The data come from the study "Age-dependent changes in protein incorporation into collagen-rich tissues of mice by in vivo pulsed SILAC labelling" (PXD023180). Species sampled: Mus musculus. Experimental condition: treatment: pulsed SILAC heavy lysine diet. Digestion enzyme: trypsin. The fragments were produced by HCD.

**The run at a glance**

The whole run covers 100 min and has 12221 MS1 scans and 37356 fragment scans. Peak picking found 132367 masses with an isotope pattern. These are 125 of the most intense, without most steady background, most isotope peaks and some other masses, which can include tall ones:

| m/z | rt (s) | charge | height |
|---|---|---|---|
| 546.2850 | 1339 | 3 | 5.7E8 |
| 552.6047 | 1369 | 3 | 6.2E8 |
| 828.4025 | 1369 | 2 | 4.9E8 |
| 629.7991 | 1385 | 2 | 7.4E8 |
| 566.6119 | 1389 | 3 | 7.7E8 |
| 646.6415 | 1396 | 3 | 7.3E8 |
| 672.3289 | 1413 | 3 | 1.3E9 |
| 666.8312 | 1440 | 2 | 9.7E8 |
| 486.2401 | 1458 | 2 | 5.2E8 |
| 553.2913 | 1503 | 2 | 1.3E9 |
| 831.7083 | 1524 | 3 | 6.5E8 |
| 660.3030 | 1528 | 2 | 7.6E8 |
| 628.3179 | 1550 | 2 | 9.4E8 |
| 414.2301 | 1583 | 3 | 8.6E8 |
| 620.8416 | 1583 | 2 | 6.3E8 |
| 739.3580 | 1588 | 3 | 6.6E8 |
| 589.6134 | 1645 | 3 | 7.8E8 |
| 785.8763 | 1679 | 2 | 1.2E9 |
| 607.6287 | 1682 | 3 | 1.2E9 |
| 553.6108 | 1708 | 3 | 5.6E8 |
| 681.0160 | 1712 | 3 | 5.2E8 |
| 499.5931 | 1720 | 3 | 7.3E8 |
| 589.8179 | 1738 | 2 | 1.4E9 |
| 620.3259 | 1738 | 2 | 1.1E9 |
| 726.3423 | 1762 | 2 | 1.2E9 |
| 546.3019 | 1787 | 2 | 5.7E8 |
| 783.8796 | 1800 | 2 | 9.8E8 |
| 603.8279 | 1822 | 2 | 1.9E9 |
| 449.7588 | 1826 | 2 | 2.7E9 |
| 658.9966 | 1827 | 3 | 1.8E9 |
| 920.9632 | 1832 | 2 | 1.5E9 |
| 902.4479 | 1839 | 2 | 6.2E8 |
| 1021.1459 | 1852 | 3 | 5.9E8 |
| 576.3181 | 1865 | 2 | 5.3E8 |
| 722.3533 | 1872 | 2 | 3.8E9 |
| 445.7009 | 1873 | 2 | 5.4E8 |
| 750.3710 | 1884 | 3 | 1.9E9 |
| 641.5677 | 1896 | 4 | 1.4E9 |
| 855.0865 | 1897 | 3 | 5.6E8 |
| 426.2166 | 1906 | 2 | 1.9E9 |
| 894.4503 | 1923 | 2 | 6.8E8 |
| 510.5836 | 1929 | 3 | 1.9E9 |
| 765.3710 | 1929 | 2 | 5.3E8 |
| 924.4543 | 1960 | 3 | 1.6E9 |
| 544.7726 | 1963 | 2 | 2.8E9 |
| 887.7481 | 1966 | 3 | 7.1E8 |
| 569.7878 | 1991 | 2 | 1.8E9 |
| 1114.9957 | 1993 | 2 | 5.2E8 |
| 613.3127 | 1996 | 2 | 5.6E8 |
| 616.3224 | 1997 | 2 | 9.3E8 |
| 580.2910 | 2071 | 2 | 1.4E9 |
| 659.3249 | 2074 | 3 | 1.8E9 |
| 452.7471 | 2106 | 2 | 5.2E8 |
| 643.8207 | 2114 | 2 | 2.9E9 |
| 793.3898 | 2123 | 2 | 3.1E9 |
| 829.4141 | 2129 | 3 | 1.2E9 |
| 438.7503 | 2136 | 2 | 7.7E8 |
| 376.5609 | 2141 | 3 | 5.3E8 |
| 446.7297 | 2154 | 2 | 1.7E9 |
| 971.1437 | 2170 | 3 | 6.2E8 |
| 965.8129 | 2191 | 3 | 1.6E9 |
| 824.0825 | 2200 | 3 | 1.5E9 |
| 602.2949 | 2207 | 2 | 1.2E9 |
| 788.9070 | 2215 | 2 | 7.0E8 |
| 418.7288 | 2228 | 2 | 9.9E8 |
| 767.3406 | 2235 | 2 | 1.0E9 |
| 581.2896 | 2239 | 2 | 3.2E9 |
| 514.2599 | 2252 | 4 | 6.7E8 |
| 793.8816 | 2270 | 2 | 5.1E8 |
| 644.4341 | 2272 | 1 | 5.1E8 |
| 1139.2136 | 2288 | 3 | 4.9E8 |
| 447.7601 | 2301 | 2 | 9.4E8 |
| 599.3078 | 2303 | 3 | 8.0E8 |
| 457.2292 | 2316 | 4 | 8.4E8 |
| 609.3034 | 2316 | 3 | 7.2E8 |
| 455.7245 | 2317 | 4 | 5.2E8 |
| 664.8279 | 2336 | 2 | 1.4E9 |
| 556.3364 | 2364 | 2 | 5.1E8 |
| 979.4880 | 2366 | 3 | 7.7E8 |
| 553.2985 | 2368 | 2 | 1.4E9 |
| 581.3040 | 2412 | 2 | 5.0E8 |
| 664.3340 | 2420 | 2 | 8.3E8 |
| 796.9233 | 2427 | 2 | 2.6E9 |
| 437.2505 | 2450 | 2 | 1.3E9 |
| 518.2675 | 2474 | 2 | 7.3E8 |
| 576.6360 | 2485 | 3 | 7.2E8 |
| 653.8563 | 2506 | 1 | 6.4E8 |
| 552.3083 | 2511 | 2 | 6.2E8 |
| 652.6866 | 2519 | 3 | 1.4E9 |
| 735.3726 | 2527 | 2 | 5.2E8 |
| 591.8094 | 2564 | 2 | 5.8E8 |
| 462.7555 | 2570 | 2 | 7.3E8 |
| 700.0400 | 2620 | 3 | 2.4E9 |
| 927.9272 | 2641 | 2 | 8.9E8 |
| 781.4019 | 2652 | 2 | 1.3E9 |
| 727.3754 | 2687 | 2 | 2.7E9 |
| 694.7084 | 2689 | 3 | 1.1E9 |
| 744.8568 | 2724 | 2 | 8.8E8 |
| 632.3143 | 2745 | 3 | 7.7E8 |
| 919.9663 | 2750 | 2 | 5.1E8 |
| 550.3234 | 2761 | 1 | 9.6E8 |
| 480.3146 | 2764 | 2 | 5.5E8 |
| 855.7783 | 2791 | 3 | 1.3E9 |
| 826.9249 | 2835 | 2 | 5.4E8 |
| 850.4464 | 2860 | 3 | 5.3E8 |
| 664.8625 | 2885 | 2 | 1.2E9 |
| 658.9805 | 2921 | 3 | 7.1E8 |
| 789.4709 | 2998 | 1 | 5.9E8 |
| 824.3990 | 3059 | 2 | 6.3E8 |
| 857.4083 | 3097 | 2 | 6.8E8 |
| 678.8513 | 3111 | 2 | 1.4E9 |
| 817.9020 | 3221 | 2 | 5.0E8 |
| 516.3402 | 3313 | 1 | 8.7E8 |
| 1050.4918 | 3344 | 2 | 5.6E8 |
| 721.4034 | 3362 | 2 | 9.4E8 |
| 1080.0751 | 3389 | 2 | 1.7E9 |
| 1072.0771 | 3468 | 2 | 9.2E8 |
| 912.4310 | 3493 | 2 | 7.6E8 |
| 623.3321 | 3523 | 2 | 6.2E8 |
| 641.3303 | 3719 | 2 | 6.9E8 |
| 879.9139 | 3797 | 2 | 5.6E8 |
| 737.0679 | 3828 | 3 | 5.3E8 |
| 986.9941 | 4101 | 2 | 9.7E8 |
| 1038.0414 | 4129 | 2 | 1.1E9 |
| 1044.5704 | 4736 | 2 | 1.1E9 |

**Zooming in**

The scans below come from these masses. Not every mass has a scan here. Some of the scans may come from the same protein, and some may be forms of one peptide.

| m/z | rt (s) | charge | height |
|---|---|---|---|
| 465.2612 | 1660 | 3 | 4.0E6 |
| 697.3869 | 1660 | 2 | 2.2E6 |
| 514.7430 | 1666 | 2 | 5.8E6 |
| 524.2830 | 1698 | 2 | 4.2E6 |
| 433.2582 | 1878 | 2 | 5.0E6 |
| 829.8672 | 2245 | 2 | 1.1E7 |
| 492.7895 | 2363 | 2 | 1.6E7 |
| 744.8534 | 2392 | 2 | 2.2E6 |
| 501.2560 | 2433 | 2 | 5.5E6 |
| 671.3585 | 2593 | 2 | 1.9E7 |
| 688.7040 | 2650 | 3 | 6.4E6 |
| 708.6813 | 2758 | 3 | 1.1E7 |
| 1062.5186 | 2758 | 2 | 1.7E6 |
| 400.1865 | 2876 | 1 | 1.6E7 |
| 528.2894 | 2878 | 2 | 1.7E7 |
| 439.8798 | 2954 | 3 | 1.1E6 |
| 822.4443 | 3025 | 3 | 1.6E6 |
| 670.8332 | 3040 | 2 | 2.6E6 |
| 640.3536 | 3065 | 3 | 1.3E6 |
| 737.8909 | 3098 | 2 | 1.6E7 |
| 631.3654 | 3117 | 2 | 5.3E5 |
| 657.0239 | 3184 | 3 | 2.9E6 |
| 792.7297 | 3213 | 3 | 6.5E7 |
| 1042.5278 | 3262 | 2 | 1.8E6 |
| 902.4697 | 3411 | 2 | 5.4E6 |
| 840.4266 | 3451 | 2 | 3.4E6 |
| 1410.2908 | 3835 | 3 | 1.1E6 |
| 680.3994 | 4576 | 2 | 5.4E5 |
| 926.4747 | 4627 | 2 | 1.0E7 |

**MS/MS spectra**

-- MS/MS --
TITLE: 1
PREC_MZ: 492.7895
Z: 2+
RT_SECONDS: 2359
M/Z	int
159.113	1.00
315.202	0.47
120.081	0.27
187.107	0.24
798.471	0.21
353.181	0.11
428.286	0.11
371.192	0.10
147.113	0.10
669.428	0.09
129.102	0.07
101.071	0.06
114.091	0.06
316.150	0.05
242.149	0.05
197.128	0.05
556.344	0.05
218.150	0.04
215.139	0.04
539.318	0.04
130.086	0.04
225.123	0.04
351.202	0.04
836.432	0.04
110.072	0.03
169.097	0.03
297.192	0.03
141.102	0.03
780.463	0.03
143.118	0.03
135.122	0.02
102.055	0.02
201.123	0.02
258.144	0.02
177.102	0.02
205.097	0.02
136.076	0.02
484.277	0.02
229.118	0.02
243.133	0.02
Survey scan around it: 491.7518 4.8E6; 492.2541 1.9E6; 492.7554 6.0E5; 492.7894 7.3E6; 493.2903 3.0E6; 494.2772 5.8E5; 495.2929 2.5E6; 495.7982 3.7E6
Peptide: SVELQLPAK
Reliability: confident
Marked peaks:
101.071  imm Q
102.055  imm E
129.102  y1-H2O
130.086  y1-NH3
147.113  y1
159.113  a2
169.097  b2-H2O
187.107  b2
201.123  y2-NH3
215.139  internal-EL-CO
218.150  y2
225.123  internal-EL-H2O
229.118  internal-VE
242.149  internal-LQ
243.133  internal-EL
297.192  y3-H2O
315.202  y3
316.150  b3
353.181  internal-ELQ-H2O
371.192  internal-ELQ
428.286  y4
484.277  p-NH3(2+)
539.318  y5-NH3
556.344  y5
669.428  y6
780.463  y7-H2O
798.471  y7

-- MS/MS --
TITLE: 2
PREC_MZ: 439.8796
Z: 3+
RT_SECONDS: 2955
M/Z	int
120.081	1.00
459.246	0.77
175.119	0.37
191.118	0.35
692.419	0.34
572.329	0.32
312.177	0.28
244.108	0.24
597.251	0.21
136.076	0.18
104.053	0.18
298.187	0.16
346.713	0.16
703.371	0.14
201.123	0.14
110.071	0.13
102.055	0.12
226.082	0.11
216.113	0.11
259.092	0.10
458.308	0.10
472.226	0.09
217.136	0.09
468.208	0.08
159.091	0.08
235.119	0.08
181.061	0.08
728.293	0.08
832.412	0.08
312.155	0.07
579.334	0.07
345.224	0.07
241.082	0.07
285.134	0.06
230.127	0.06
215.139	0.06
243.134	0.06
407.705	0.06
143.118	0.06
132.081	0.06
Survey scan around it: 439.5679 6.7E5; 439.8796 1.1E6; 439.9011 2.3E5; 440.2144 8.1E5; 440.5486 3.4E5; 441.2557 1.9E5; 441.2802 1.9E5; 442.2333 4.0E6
Peptide: QDIEEMIFHR
Reliability: confident
Marked peaks:
102.055  imm E
104.053  imm M
110.071  imm H
120.081  imm F
175.119  y1
215.139  internal-IE-CO
226.082  b2-H2O
230.127  y3(2+)
241.082  internal-EE-H2O
243.134  internal-IE
259.092  internal-EE
285.134  internal-FH
312.177  y2
407.705  y6-H2O(2+)
459.246  y3
468.208  b4-H2O
472.226  y7-H2O(2+)
572.329  y4
597.251  b5-H2O
703.371  y5
728.293  b6-H2O
832.412  y6

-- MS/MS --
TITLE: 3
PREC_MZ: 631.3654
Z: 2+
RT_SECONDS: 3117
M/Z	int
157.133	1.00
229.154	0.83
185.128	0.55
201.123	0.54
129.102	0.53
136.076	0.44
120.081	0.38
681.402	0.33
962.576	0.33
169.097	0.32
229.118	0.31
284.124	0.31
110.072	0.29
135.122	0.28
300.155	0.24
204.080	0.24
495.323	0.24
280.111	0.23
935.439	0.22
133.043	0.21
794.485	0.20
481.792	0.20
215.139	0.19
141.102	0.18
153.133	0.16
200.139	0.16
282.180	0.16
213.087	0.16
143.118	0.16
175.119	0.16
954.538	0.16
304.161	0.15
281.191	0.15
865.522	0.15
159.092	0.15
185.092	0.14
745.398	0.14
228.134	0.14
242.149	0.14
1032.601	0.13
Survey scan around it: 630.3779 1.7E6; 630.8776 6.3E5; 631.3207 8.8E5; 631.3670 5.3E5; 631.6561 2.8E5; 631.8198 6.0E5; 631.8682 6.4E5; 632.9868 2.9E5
Peptide: ALDPALWTIQK(+6.02)
Reliability: confident
Marked peaks:
135.122  y1-H2O
153.133  y1
157.133  a2
159.092  imm W
185.128  b2
281.191  y2
282.180  internal-PAL
284.124  internal-DPA
300.155  b3
481.792  y8(2+)
495.323  y4
681.402  y5
794.485  y6
865.522  y7
962.576  y8

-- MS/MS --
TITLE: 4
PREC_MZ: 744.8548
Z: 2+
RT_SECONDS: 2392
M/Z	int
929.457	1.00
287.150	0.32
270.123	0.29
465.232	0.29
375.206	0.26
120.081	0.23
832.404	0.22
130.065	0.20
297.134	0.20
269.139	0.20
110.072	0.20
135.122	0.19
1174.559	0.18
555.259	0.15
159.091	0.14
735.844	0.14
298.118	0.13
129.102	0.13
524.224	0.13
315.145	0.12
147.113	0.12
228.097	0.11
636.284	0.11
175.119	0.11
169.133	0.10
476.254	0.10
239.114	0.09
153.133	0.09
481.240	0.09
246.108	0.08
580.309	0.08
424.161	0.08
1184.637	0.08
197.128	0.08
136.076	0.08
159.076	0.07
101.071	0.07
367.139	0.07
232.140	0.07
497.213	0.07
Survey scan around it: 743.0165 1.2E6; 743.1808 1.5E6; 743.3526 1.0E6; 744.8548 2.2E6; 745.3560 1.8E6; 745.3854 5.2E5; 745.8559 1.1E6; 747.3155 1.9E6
Peptide: QWSGTPPVC(+57.02)TPMK
Reliability: confident
Marked peaks:
101.071  a1
129.102  y1-H2O
147.113  y1
159.076  internal-GT
159.091  imm W
169.133  internal-PV-CO
197.128  internal-PV
228.097  internal-SGT-H2O
246.108  internal-SGT
287.150  a2
297.134  b2-H2O
298.118  b2-NH3
315.145  b2
375.206  y3
465.232  y8(2+)
476.254  y4
555.259  internal-PPVC(+57.02)T
636.284  y5
735.844  p-H2O(2+)
832.404  y7
929.457  y8
1174.559  y11

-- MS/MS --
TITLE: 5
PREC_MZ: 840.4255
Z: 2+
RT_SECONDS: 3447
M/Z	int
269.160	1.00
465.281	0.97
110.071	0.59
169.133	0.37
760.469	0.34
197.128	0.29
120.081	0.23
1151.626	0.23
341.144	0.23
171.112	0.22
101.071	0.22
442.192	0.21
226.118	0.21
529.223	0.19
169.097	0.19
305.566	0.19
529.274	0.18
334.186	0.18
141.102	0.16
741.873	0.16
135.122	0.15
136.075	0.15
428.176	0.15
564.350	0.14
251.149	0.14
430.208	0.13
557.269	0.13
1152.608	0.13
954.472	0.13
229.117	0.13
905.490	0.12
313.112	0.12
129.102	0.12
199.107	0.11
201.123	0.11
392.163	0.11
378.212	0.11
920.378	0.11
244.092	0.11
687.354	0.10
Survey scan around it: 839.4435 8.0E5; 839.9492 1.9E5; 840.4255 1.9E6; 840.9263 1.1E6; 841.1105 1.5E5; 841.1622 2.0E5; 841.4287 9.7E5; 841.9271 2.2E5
Peptide: TPQDSPMYPVVPVHL
Reliability: confident
Marked peaks:
101.071  imm Q
110.071  imm H
136.075  imm Y
169.133  internal-PV-CO
171.112  a2
197.128  internal-PV
199.107  b2
226.118  internal-PQ
244.092  internal-QD
251.149  y2-H2O
269.160  y2
334.186  internal-PVH
341.144  internal-PQD
392.163  internal-PMY
428.176  internal-PQDS
442.192  b4
465.281  y4
529.223  b5
564.350  y5
687.354  internal-PMYPVV
760.469  y7
920.378  b8
1151.626  y10

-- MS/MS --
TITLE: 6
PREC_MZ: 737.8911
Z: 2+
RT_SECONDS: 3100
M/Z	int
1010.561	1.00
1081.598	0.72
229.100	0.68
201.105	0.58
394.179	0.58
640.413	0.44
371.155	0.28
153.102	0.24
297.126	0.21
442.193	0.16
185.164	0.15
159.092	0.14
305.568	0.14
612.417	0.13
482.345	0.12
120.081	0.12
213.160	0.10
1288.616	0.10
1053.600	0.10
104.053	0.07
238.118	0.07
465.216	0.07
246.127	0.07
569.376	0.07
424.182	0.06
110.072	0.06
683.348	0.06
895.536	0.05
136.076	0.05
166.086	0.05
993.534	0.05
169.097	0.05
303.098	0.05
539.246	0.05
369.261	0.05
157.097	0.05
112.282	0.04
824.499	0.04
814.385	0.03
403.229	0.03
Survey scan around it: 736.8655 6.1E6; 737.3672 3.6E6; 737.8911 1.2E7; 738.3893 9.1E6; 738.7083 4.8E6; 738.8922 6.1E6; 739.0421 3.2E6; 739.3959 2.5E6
Peptide: RVIISAPSADAPMF
Reliability: confident
Marked peaks:
104.053  imm M
120.081  imm F
166.086  y1
169.097  internal-AP
185.164  internal-VI-CO
201.105  internal-PM-CO
213.160  internal-VI
229.100  internal-PM
297.126  y2
369.261  b3
371.155  internal-PSAD
394.179  y3
442.193  internal-PSADA
465.216  y4
482.345  b4
539.246  internal-PSADAP
569.376  b5
612.417  a6
640.413  b6
824.499  b8
895.536  b9
993.534  b10-NH3
1010.561  b10
1053.600  a11
1081.598  b11

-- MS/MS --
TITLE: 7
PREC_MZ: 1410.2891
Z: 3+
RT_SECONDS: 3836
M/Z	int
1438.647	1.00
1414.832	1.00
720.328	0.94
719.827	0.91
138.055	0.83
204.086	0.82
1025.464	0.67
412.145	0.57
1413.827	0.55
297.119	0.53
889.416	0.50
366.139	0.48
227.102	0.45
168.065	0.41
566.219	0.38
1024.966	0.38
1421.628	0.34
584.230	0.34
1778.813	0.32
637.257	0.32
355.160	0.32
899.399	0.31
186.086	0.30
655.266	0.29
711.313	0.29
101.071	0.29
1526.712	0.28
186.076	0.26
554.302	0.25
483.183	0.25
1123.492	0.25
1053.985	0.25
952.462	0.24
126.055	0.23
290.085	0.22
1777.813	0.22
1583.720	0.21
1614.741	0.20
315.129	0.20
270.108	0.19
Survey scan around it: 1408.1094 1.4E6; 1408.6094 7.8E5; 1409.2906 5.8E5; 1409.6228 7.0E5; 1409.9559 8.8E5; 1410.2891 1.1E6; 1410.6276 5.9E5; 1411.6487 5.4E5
Peptide: EGQDATAC(+57.02)EVNPLAC(+57.02)LSQ(+0.98)TATC(+57.02)APEIPAFSHGGFAYRDN via the M+2 peak
Reliability: doubtful
Alternatives: EGQDATAC(+57.02)EVN(+0.98)PLAC(+57.02)LSQTATC(+57.02)APEIPAFSHGGFAYRDN via the M+2 peak (doubtful)
Marked peaks under the best match:
101.071  imm Q
297.119  b3-H2O
315.129  b3
412.145  b4-H2O
483.183  b5-H2O
584.230  b6-H2O
655.266  b7-H2O
711.313  y13-NH3(2+)
719.827  y13(2+)
720.328  y13(2+) M+1
889.416  y16(2+)
899.399  y8
1123.492  y10
1421.628  y26(2+)
1438.647  y13
1583.720  y29(2+)
1777.813  y16
1778.813  y16 M+1

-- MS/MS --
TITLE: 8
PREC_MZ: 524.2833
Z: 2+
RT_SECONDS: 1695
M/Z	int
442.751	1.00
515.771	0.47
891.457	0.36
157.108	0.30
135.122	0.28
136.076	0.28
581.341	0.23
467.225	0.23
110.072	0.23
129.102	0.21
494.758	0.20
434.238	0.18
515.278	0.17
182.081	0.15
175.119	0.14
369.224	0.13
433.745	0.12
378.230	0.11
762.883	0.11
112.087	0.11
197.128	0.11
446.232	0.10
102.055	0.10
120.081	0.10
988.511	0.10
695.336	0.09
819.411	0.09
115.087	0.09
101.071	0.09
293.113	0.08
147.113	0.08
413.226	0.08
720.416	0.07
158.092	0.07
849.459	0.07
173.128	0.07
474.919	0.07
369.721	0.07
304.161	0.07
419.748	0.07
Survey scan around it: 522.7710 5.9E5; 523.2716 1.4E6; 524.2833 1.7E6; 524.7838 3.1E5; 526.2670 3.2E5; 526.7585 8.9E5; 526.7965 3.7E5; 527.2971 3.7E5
Peptide: RPVLDREY
Reliability: confident
Marked peaks:
102.055  imm E
112.087  imm R-NH3
136.076  imm Y
182.081  y1
293.113  y2-H2O
369.224  b6(2+)
433.745  b7(2+)
446.232  y7(2+)
467.225  y3
515.278  p-H2O(2+)
515.771  p-NH3(2+)
581.341  b5
695.336  y5
720.416  b6-NH3
849.459  b7-NH3
891.457  y7

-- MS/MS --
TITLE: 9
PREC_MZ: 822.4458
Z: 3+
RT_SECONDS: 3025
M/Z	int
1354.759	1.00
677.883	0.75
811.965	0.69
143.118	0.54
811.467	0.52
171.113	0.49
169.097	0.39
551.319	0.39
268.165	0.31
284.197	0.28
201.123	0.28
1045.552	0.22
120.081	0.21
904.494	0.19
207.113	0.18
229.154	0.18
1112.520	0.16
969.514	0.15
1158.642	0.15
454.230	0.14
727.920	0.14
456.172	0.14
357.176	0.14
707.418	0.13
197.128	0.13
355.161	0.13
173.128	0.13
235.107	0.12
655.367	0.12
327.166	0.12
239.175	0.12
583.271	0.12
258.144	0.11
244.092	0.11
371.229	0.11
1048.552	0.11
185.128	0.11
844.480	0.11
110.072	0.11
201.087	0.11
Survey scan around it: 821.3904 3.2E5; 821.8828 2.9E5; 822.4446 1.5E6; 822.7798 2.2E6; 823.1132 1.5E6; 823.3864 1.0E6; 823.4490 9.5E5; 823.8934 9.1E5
Peptide: GLLSSAEGEPAVPVLSNHRPPQPL
Reliability: confident
Marked peaks:
110.072  imm H
143.118  a2
169.097  internal-PA
171.113  b2
173.128  internal-LS-CO
197.128  internal-VP
201.087  internal-AE
201.123  internal-LS
229.154  y2
268.165  internal-PAV
284.197  b3
355.161  internal-GEPA
371.229  b4
551.319  y5
677.883  y12(2+)
707.418  y6
811.467  y15(2+)
811.965  y15(2+) M+1
844.480  y7
904.494  y17(2+)
1045.552  y9
1158.642  y10
1354.759  y12

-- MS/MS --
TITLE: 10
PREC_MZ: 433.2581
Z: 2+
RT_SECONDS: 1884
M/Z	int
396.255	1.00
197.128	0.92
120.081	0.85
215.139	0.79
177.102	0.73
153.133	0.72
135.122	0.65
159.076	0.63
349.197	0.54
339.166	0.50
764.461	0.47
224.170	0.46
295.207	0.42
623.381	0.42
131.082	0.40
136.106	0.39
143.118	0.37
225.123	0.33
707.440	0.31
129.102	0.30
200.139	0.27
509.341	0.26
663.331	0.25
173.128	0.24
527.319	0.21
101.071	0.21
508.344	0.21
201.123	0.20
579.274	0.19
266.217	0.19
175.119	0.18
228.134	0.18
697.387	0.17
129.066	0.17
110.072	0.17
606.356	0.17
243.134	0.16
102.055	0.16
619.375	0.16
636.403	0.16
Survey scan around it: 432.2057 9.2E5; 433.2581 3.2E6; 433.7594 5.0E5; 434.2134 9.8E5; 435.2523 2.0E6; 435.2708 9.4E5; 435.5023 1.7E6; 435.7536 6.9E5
Peptide: TGAQELLK(+6.02)
Reliability: confident
Marked peaks:
101.071  imm Q
102.055  imm E
131.082  a2
135.122  y1-H2O
136.106  y1-NH3
153.133  y1
159.076  b2
266.217  y2
508.344  y4
619.375  y5-NH3
636.403  y5
707.440  y6
764.461  y7

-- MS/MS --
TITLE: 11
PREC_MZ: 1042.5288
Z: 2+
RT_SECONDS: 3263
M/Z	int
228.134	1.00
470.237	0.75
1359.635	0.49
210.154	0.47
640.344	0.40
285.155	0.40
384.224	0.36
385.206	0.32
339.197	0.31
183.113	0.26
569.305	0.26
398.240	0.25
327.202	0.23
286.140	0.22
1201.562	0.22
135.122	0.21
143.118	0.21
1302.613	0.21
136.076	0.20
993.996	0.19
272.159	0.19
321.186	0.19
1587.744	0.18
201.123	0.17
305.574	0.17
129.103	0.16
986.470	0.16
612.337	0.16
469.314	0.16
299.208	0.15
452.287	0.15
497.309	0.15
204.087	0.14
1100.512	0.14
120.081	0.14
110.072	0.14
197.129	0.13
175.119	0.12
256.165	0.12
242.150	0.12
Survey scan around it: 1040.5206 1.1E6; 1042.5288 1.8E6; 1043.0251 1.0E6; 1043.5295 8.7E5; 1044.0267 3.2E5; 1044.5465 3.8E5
Peptide: GAVVGIDLGTTNSC(+57.02)VAVMEGK(+6.02)
Reliability: confident
Marked peaks:
135.122  y1-H2O
210.154  y2
228.134  b3
256.165  internal-VVG
272.159  internal-LGT
286.140  internal-GID
299.208  a4
321.186  y3-H2O
327.202  b4
339.197  y3
384.224  b5
385.206  internal-VGID
469.314  a6
470.237  y4
497.309  b6
569.305  y5
612.337  b7
640.344  y6
986.470  y9
1100.512  y10
1201.562  y11
1302.613  y12
1359.635  y13
1587.744  y15

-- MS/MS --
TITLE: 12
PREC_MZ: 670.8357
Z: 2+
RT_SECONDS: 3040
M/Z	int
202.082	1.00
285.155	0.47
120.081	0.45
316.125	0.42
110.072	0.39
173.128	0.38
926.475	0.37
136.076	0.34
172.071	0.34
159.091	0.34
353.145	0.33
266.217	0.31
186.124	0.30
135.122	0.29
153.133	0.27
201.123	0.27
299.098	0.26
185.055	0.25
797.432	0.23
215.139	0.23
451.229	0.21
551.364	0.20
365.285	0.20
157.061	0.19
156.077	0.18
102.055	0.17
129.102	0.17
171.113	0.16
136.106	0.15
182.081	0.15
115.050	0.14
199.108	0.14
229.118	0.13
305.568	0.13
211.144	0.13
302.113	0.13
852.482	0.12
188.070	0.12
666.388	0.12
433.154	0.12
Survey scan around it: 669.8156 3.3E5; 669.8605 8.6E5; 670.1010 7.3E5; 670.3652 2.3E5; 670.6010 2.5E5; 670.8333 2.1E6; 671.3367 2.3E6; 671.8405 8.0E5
Peptide: SNNVEMDWVLK(+6.02)
Reliability: confident
Marked peaks:
102.055  imm E
135.122  y1-H2O
136.106  y1-NH3
153.133  y1
159.091  imm W
185.055  b2-NH3
201.123  internal-VE-CO
202.082  b2
229.118  internal-VE
266.217  y2
299.098  b3-NH3
302.113  internal-DW
316.125  b3
365.285  y3
433.154  internal-MDW
551.364  y4
666.388  y5
797.432  y6
926.475  y7

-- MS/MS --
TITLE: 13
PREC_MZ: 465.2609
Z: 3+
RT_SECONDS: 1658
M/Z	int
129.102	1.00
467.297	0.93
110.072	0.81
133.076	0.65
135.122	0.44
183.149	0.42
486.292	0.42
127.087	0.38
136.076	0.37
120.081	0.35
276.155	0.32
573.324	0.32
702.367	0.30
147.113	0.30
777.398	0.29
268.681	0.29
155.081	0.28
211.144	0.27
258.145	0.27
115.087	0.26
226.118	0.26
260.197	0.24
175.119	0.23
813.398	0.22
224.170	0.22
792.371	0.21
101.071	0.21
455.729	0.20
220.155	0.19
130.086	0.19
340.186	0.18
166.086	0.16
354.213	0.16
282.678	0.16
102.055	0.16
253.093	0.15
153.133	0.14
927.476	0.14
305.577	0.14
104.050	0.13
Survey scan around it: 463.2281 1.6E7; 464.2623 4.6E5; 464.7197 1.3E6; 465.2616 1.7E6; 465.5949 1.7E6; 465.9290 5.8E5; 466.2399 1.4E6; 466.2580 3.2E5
Peptide: AGKPLPQESPIEK
Reliability: confident
Marked peaks:
101.071  a2
102.055  imm E
120.081  b3-H2O(2+)
129.102  y1-H2O
130.086  y1-NH3
147.113  y1
258.145  y2-H2O
276.155  y2
282.678  b6(2+)
340.186  internal-PIE
354.213  b4
455.729  y8-NH3(2+)
467.297  b5
486.292  y4
573.324  y5
702.367  y6
813.398  y7-NH3
927.476  y8

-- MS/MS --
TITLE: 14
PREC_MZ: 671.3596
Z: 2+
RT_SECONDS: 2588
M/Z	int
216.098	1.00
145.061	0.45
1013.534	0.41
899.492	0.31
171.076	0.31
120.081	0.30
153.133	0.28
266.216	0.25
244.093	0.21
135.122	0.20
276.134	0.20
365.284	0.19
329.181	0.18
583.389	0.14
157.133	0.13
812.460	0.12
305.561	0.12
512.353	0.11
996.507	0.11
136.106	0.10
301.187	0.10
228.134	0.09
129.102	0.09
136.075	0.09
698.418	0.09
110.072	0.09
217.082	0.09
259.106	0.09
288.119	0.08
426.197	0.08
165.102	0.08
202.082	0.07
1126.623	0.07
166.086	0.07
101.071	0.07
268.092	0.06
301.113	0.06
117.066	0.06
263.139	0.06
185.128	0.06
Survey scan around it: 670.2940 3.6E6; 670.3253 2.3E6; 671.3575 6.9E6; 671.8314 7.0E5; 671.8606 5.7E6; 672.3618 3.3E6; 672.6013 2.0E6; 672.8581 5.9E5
Peptide: SGALNSNDAFVLK(+6.02)
Reliability: confident
Marked peaks:
117.066  a2
120.081  imm F
135.122  y1-H2O
136.106  y1-NH3
145.061  b2
153.133  y1
157.133  internal-AL-CO
185.128  internal-AL
202.082  internal-NS
216.098  b3
228.134  internal-LN
266.216  y2
301.113  internal-NDA
301.187  a4
329.181  b4
365.284  y3
426.197  b5-NH3
512.353  y4
583.389  y5
698.418  y6
812.460  y7
899.492  y8
996.507  y9-NH3
1013.534  y9
1126.623  y10

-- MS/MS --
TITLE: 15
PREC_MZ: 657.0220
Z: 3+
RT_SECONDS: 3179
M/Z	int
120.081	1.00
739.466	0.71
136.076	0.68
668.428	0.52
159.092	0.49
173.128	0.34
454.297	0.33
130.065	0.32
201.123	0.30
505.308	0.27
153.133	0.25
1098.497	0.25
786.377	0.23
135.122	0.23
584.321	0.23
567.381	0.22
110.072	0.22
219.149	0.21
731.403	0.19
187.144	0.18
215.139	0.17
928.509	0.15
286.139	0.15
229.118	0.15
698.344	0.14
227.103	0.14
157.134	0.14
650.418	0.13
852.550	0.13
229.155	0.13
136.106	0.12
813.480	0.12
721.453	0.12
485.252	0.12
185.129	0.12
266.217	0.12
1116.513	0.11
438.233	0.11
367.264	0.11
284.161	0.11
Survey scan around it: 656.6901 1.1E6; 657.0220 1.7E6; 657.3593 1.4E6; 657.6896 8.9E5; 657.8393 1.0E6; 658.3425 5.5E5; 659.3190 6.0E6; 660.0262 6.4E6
Peptide: K(+6.02)AEGIPEFYDYDVALVK(+6.02)
Reliability: leaning
Marked peaks:
120.081  imm F
135.122  y1-H2O
136.076  imm Y
136.106  y1-NH3
153.133  y1
286.139  internal-DVA
505.308  b5
650.418  y6
731.403  b7
813.480  y7
928.509  y8

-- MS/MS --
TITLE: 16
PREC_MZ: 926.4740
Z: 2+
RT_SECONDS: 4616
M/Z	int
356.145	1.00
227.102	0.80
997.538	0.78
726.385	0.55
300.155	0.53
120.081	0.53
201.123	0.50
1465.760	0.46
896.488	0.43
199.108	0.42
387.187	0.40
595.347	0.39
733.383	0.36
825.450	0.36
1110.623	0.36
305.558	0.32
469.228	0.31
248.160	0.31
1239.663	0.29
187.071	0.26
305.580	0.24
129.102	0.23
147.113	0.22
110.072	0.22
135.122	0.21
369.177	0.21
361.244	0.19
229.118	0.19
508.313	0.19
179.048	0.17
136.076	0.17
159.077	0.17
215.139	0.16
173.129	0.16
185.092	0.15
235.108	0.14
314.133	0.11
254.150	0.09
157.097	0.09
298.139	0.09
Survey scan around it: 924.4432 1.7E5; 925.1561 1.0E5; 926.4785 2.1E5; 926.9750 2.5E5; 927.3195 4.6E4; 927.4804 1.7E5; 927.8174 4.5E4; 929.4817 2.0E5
Peptide: ADLSPEELTAVMSFLTK
Reliability: confident
Marked peaks:
120.081  imm F
129.102  y1-H2O
147.113  y1
157.097  internal-SP-CO
159.077  a2
173.129  internal-LS-CO
185.092  internal-SP
187.071  b2
199.108  internal-PE-CO
201.123  internal-LS
215.139  internal-LT
227.102  internal-PE
229.118  internal-DL
235.108  internal-SF
248.160  y2
300.155  b3
314.133  internal-SPE
356.145  internal-PEE
361.244  y3
369.177  b4-H2O
387.187  b4
469.228  internal-PEEL
508.313  y4
595.347  y5
726.385  y6
733.383  y13(2+)
825.450  y7
896.488  y8
997.538  y9
1110.623  y10
1239.663  y11
1465.760  y13

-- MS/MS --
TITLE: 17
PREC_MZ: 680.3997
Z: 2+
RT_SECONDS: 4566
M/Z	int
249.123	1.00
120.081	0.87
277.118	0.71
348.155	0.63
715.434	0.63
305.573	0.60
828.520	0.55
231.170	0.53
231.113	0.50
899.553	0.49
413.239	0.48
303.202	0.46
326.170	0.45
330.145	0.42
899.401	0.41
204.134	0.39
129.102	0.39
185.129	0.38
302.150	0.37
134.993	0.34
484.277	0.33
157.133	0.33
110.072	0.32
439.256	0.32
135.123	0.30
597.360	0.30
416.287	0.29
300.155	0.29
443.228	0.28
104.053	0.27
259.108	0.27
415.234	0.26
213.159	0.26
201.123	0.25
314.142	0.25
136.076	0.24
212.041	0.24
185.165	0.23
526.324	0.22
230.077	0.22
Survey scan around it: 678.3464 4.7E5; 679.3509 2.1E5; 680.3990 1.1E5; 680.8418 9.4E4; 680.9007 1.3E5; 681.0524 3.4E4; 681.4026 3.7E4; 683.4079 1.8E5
Peptide: EFALAIVEALVGK
Reliability: confident
Marked peaks:
120.081  imm F
129.102  y1-H2O
157.133  internal-AL-CO
185.129  internal-AL
185.165  internal-IV-CO
204.134  y2
213.159  internal-IV
249.123  a2
259.108  b2-H2O
277.118  b2
300.155  internal-VEA
303.202  y3
330.145  b3-H2O
348.155  b3
413.239  internal-AIVE
416.287  y4
443.228  b4-H2O
715.434  y7
828.520  y8
899.553  y9

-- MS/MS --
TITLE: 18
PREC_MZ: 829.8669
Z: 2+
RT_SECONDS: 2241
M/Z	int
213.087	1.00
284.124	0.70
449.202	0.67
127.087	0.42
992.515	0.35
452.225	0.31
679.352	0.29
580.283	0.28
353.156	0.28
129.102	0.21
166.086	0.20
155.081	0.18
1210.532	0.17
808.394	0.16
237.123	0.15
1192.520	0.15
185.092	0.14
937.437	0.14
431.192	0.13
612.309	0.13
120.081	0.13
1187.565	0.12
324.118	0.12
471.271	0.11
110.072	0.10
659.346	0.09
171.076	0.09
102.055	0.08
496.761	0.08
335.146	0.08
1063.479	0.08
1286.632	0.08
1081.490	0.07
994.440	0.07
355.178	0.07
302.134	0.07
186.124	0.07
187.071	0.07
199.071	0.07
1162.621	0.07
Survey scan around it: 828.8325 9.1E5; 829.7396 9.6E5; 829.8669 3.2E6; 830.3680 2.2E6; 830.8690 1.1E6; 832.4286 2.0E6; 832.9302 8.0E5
Peptide: SQHVQVEEGSEPDAF
Reliability: confident
Marked peaks:
102.055  imm E
110.072  imm H
120.081  imm F
166.086  y1
185.092  internal-PD-CO
187.071  internal-EG
199.071  b2-NH3
213.087  internal-PD
237.123  y2
284.124  internal-PDA
335.146  b3-H2O
353.156  b3
431.192  y4-H2O
449.202  y4
452.225  b4
580.283  b5
679.352  b6
808.394  b7
937.437  b8
1063.479  b10-H2O
1081.490  b10
1192.520  b11-H2O
1210.532  b11

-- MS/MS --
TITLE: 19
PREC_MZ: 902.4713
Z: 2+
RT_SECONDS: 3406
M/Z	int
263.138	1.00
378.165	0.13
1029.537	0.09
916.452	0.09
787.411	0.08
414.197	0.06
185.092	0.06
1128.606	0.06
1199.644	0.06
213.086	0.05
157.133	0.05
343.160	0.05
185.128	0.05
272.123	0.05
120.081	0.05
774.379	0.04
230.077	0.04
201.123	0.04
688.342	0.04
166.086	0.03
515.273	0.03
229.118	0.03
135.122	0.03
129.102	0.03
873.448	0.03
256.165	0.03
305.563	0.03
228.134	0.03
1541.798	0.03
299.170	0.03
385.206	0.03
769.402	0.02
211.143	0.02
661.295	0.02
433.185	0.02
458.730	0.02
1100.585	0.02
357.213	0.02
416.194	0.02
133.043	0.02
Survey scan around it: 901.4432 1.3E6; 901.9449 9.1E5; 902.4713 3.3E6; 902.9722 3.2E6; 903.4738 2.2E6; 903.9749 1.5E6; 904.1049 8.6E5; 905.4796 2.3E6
Peptide: AAIC(+57.02)SGKVEIVAINDPF
Reliability: confident
Marked peaks:
120.081  imm F
133.043  imm C(cam)
157.133  internal-AI-CO
166.086  y1
185.092  internal-DP-CO
185.128  internal-AI
201.123  internal-VE-CO
213.086  internal-DP
228.134  internal-IN
229.118  internal-VE
230.077  internal-ND
256.165  b3
263.138  y2
299.170  internal-AIN
343.160  internal-IND
357.213  internal-KVE
378.165  y3
385.206  b8-H2O(2+)
414.197  internal-AIND
416.194  b4
433.185  internal-C(+57.02)SGK
458.730  b9(2+)
515.273  b10(2+)
688.342  b7
769.402  b8-H2O
787.411  b8
916.452  b9
1029.537  b10
1128.606  b11
1199.644  b12
1541.798  b15

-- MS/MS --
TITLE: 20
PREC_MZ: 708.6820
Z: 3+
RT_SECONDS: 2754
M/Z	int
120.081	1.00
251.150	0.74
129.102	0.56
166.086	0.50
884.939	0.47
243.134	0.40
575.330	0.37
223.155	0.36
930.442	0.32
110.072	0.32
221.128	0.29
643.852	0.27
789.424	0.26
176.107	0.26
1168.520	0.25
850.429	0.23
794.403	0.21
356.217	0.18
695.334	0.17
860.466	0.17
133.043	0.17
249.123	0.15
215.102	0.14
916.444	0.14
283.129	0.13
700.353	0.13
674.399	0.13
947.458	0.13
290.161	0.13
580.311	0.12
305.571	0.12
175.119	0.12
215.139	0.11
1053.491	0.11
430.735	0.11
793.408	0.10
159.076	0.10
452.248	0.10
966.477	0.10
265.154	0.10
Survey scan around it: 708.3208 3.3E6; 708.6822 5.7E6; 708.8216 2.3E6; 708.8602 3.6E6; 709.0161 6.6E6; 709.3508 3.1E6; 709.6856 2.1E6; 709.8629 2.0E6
Peptide: HLGPGLVDAAQARPSDNC(+57.02)VF
Reliability: confident
Marked peaks:
110.072  imm H
120.081  imm F
133.043  imm C(cam)
166.086  y1
215.102  internal-VD
223.155  a2
251.150  b2
265.154  y2
290.161  b3-H2O
430.735  b9(2+)
575.330  b6
643.852  b13(2+)
674.399  b7
789.424  b8
793.408  b16(2+)
850.429  b17(2+)
860.466  b9
930.442  b18(2+)

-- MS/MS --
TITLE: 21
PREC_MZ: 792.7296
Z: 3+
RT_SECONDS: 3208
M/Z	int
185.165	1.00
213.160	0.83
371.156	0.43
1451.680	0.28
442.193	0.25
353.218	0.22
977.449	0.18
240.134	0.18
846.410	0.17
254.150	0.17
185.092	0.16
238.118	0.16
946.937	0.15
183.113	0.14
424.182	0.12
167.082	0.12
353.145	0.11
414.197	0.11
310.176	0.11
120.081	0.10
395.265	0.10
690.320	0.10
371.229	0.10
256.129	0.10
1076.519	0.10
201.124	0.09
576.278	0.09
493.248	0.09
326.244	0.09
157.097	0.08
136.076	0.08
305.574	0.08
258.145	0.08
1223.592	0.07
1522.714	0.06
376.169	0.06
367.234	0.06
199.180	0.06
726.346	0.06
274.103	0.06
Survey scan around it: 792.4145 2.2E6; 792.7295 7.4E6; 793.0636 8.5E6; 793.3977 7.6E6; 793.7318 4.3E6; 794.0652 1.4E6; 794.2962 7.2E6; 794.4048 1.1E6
Peptide: VIISAPSADAPMFVMGVNHEKY
Reliability: confident
Marked peaks:
120.081  imm F
136.076  imm Y
157.097  internal-GV
167.082  internal-PS-H2O
183.113  internal-IS-H2O
185.092  internal-PS
185.165  a2
201.124  internal-IS
213.160  b2
238.118  internal-SAP-H2O
240.134  internal-EK-H2O
256.129  internal-SAP
258.145  internal-EK
274.103  internal-SAD
310.176  y2
326.244  b3
371.156  internal-PSAD
376.169  internal-PMF
395.265  b4-H2O
442.193  internal-PSADA
576.278  y4
690.320  y5
726.346  y12(2+)
846.410  y7
946.937  y17(2+)
977.449  y8
1076.519  y9
1223.592  y10
1451.680  y12
1522.714  y13

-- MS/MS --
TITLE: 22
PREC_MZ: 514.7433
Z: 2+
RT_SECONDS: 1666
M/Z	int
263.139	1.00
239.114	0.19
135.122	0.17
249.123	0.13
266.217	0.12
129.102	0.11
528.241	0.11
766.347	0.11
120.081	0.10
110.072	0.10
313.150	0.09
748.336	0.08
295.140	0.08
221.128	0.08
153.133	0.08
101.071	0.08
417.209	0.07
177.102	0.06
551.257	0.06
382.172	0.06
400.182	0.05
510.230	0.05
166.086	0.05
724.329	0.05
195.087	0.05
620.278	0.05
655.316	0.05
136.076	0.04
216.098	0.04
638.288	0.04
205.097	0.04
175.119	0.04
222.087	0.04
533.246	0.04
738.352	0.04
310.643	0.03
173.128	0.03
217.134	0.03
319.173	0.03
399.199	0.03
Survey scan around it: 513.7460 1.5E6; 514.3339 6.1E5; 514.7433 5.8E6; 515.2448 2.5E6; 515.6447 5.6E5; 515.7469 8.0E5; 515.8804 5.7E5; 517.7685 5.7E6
Peptide: THPSQSQPF
Reliability: confident
Marked peaks:
101.071  imm Q
110.072  imm H
120.081  imm F
166.086  y1
216.098  internal-SQ
239.114  b2
263.139  y2
295.140  internal-PSQ-H2O
310.643  b6-H2O(2+)
313.150  internal-PSQ
400.182  internal-PSQS
528.241  internal-PSQSQ
533.246  b5-H2O
551.257  b5
620.278  b6-H2O
638.288  b6
738.352  a7
748.336  b7-H2O
766.347  b7

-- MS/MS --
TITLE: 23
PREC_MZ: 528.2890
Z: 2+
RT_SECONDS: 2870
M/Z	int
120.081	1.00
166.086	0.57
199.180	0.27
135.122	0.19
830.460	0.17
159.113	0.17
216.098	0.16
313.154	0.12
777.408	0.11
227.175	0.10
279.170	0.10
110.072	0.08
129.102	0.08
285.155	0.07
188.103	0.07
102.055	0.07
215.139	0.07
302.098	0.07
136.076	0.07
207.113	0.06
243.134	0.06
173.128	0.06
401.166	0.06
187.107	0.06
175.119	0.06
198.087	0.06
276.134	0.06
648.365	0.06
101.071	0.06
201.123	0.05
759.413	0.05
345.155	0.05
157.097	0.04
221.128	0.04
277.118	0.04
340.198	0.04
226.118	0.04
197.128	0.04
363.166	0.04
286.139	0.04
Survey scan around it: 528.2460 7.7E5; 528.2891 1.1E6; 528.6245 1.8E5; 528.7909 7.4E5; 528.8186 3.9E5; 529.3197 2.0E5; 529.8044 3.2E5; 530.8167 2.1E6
Peptide: unidentified

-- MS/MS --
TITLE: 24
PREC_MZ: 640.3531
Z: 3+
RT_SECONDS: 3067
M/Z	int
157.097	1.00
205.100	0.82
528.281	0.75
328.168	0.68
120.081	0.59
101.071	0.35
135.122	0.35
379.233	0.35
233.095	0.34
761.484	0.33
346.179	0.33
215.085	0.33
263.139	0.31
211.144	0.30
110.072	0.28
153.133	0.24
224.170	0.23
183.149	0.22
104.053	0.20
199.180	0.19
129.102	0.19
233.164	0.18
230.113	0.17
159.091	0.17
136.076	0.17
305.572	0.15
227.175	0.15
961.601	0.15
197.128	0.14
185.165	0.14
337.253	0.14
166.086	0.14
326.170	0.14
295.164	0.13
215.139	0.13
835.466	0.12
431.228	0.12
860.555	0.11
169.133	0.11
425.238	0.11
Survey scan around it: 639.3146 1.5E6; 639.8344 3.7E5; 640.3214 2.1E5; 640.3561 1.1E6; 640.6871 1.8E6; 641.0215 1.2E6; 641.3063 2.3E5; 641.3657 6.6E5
Peptide: TMQALEFHTVPVEVLAK(+6.02)
Reliability: fairly confident
Marked peaks:
101.071  imm Q
104.053  imm M
110.072  imm H
120.081  imm F
135.122  y1-H2O
153.133  y1
205.100  a2
215.085  b2-H2O
224.170  y2
233.095  b2
326.170  internal-PVE
337.253  y3
425.238  internal-VPVE
761.484  y7
835.466  y15-NH3(2+)
860.555  y8
961.601  y9

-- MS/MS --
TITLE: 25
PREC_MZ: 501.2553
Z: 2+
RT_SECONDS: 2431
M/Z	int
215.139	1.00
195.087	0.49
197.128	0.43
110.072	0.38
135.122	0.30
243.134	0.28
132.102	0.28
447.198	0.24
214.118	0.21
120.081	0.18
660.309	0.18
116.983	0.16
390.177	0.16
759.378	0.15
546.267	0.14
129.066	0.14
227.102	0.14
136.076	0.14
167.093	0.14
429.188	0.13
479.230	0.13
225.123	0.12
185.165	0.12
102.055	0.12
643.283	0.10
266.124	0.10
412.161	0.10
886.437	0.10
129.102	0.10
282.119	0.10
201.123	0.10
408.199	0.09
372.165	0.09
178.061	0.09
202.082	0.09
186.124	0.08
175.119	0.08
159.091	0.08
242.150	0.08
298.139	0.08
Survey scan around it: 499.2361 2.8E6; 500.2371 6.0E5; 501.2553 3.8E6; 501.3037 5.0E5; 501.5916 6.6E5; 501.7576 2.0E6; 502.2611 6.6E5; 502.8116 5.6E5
Peptide: EIVNVGHSF
Reliability: confident
Marked peaks:
102.055  a1
110.072  imm H
120.081  imm F
167.093  internal-GH-CO
186.124  internal-VN-CO
195.087  internal-GH
214.118  internal-VN
215.139  a2
225.123  b2-H2O
243.134  b2
282.119  internal-GHS
372.165  y3-H2O
390.177  y3
408.199  internal-NVGH
429.188  y4-H2O
447.198  y4
546.267  y5
643.283  y6-NH3
660.309  y6
759.378  y7

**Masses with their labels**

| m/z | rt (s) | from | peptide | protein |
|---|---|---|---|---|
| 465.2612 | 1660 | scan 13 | AGKPLPQESPIEK | Aoc3 |
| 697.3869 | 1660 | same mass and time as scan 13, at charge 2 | AGKPLPQESPIEK | Aoc3 |
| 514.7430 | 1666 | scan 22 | THPSQSQPF | Aoc3 |
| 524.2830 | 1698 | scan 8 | RPVLDREY | Aoc3 |
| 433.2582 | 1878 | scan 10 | TGAQELLK(+6.02) | Gsn |
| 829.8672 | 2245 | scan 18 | SQHVQVEEGSEPDAF | Gsn |
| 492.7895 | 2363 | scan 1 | SVELQLPAK | Aoc3 (or a close relative) |
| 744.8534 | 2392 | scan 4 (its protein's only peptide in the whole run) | QWSGTPPVC(+57.02)TPMK | Srpx2 (rests on one peptide) |
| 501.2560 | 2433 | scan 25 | EIVNVGHSF | Ca1 |
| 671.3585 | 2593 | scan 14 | SGALNSNDAFVLK(+6.02) | Gsn |
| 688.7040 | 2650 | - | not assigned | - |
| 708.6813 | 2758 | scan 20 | HLGPGLVDAAQARPSDNC(+57.02)VF | Aoc3 (or a close relative) |
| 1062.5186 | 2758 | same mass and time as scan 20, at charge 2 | HLGPGLVDAAQARPSDNC(+57.02)VF | Aoc3 (or a close relative) |
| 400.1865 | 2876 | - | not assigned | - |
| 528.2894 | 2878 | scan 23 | not assigned | - |
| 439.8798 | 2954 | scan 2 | QDIEEMIFHR | Aoc3 |
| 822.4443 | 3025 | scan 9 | GLLSSAEGEPAVPVLSNHRPPQPL | Ca1 |
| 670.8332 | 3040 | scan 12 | SNNVEMDWVLK(+6.02) | Hnrnph1 |
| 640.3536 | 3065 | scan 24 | TMQALEFHTVPVEVLAK(+6.02) | Lgals3bp |
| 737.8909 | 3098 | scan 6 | RVIISAPSADAPMF | Gapdh |
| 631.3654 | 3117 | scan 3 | ALDPALWTIQK(+6.02) | Aoc3 |
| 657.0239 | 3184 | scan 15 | K(+6.02)AEGIPEFYDYDVALVK(+6.02) (uncertain) | Cfb, if the peptide is right |
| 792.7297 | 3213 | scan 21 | VIISAPSADAPMFVMGVNHEKY | Gapdh |
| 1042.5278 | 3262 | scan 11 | GAVVGIDLGTTNSC(+57.02)VAVMEGK(+6.02) | Hspa9 |
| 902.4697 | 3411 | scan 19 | AAIC(+57.02)SGKVEIVAINDPF | Gapdh |
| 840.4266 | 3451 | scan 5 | TPQDSPMYPVVPVHL | Ear1 (or a close relative) |
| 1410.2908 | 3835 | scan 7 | EGQDATAC(+57.02)EVNPLAC(+57.02)LSQ(+0.98)TATC(+57.02)APEIPAFSHGGFAYRDN via the M+2 peak (only a guess) | Aoc3, if the peptide is right |
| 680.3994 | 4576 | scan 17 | EFALAIVEALVGK | Park7 |
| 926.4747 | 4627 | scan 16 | ADLSPEELTAVMSFLTK | Aoc3 |

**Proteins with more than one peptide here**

- Scans 1, 2, 3, 8, 13, 16, 20 and 22: 8 peptides of Amine oxidase [copper-containing] 3 (Aoc3, O70423). These scans cover residues 52-106, 169-186, 253-263 and 611-623 of its 765 residues. 2 of the peptides could also come from a close relative. Scan 7 may belong here too.
- Scans 6, 19 and 21: 3 peptides of Glyceraldehyde-3-phosphate dehydrogenase (Gapdh, P16858). These scans cover residues 19-35 and 116-138 of its 333 residues.
- Scans 9 and 25: 2 peptides of Carbonic anhydrase 1 (Ca1, P13634). These scans cover residues 59-67 and 229-252 of its 261 residues.
- Scans 10, 14 and 18: 3 peptides of Gelsolin (Gsn, P13020). These scans cover residues 583-595, 614-621 and 625-639 of its 780 residues.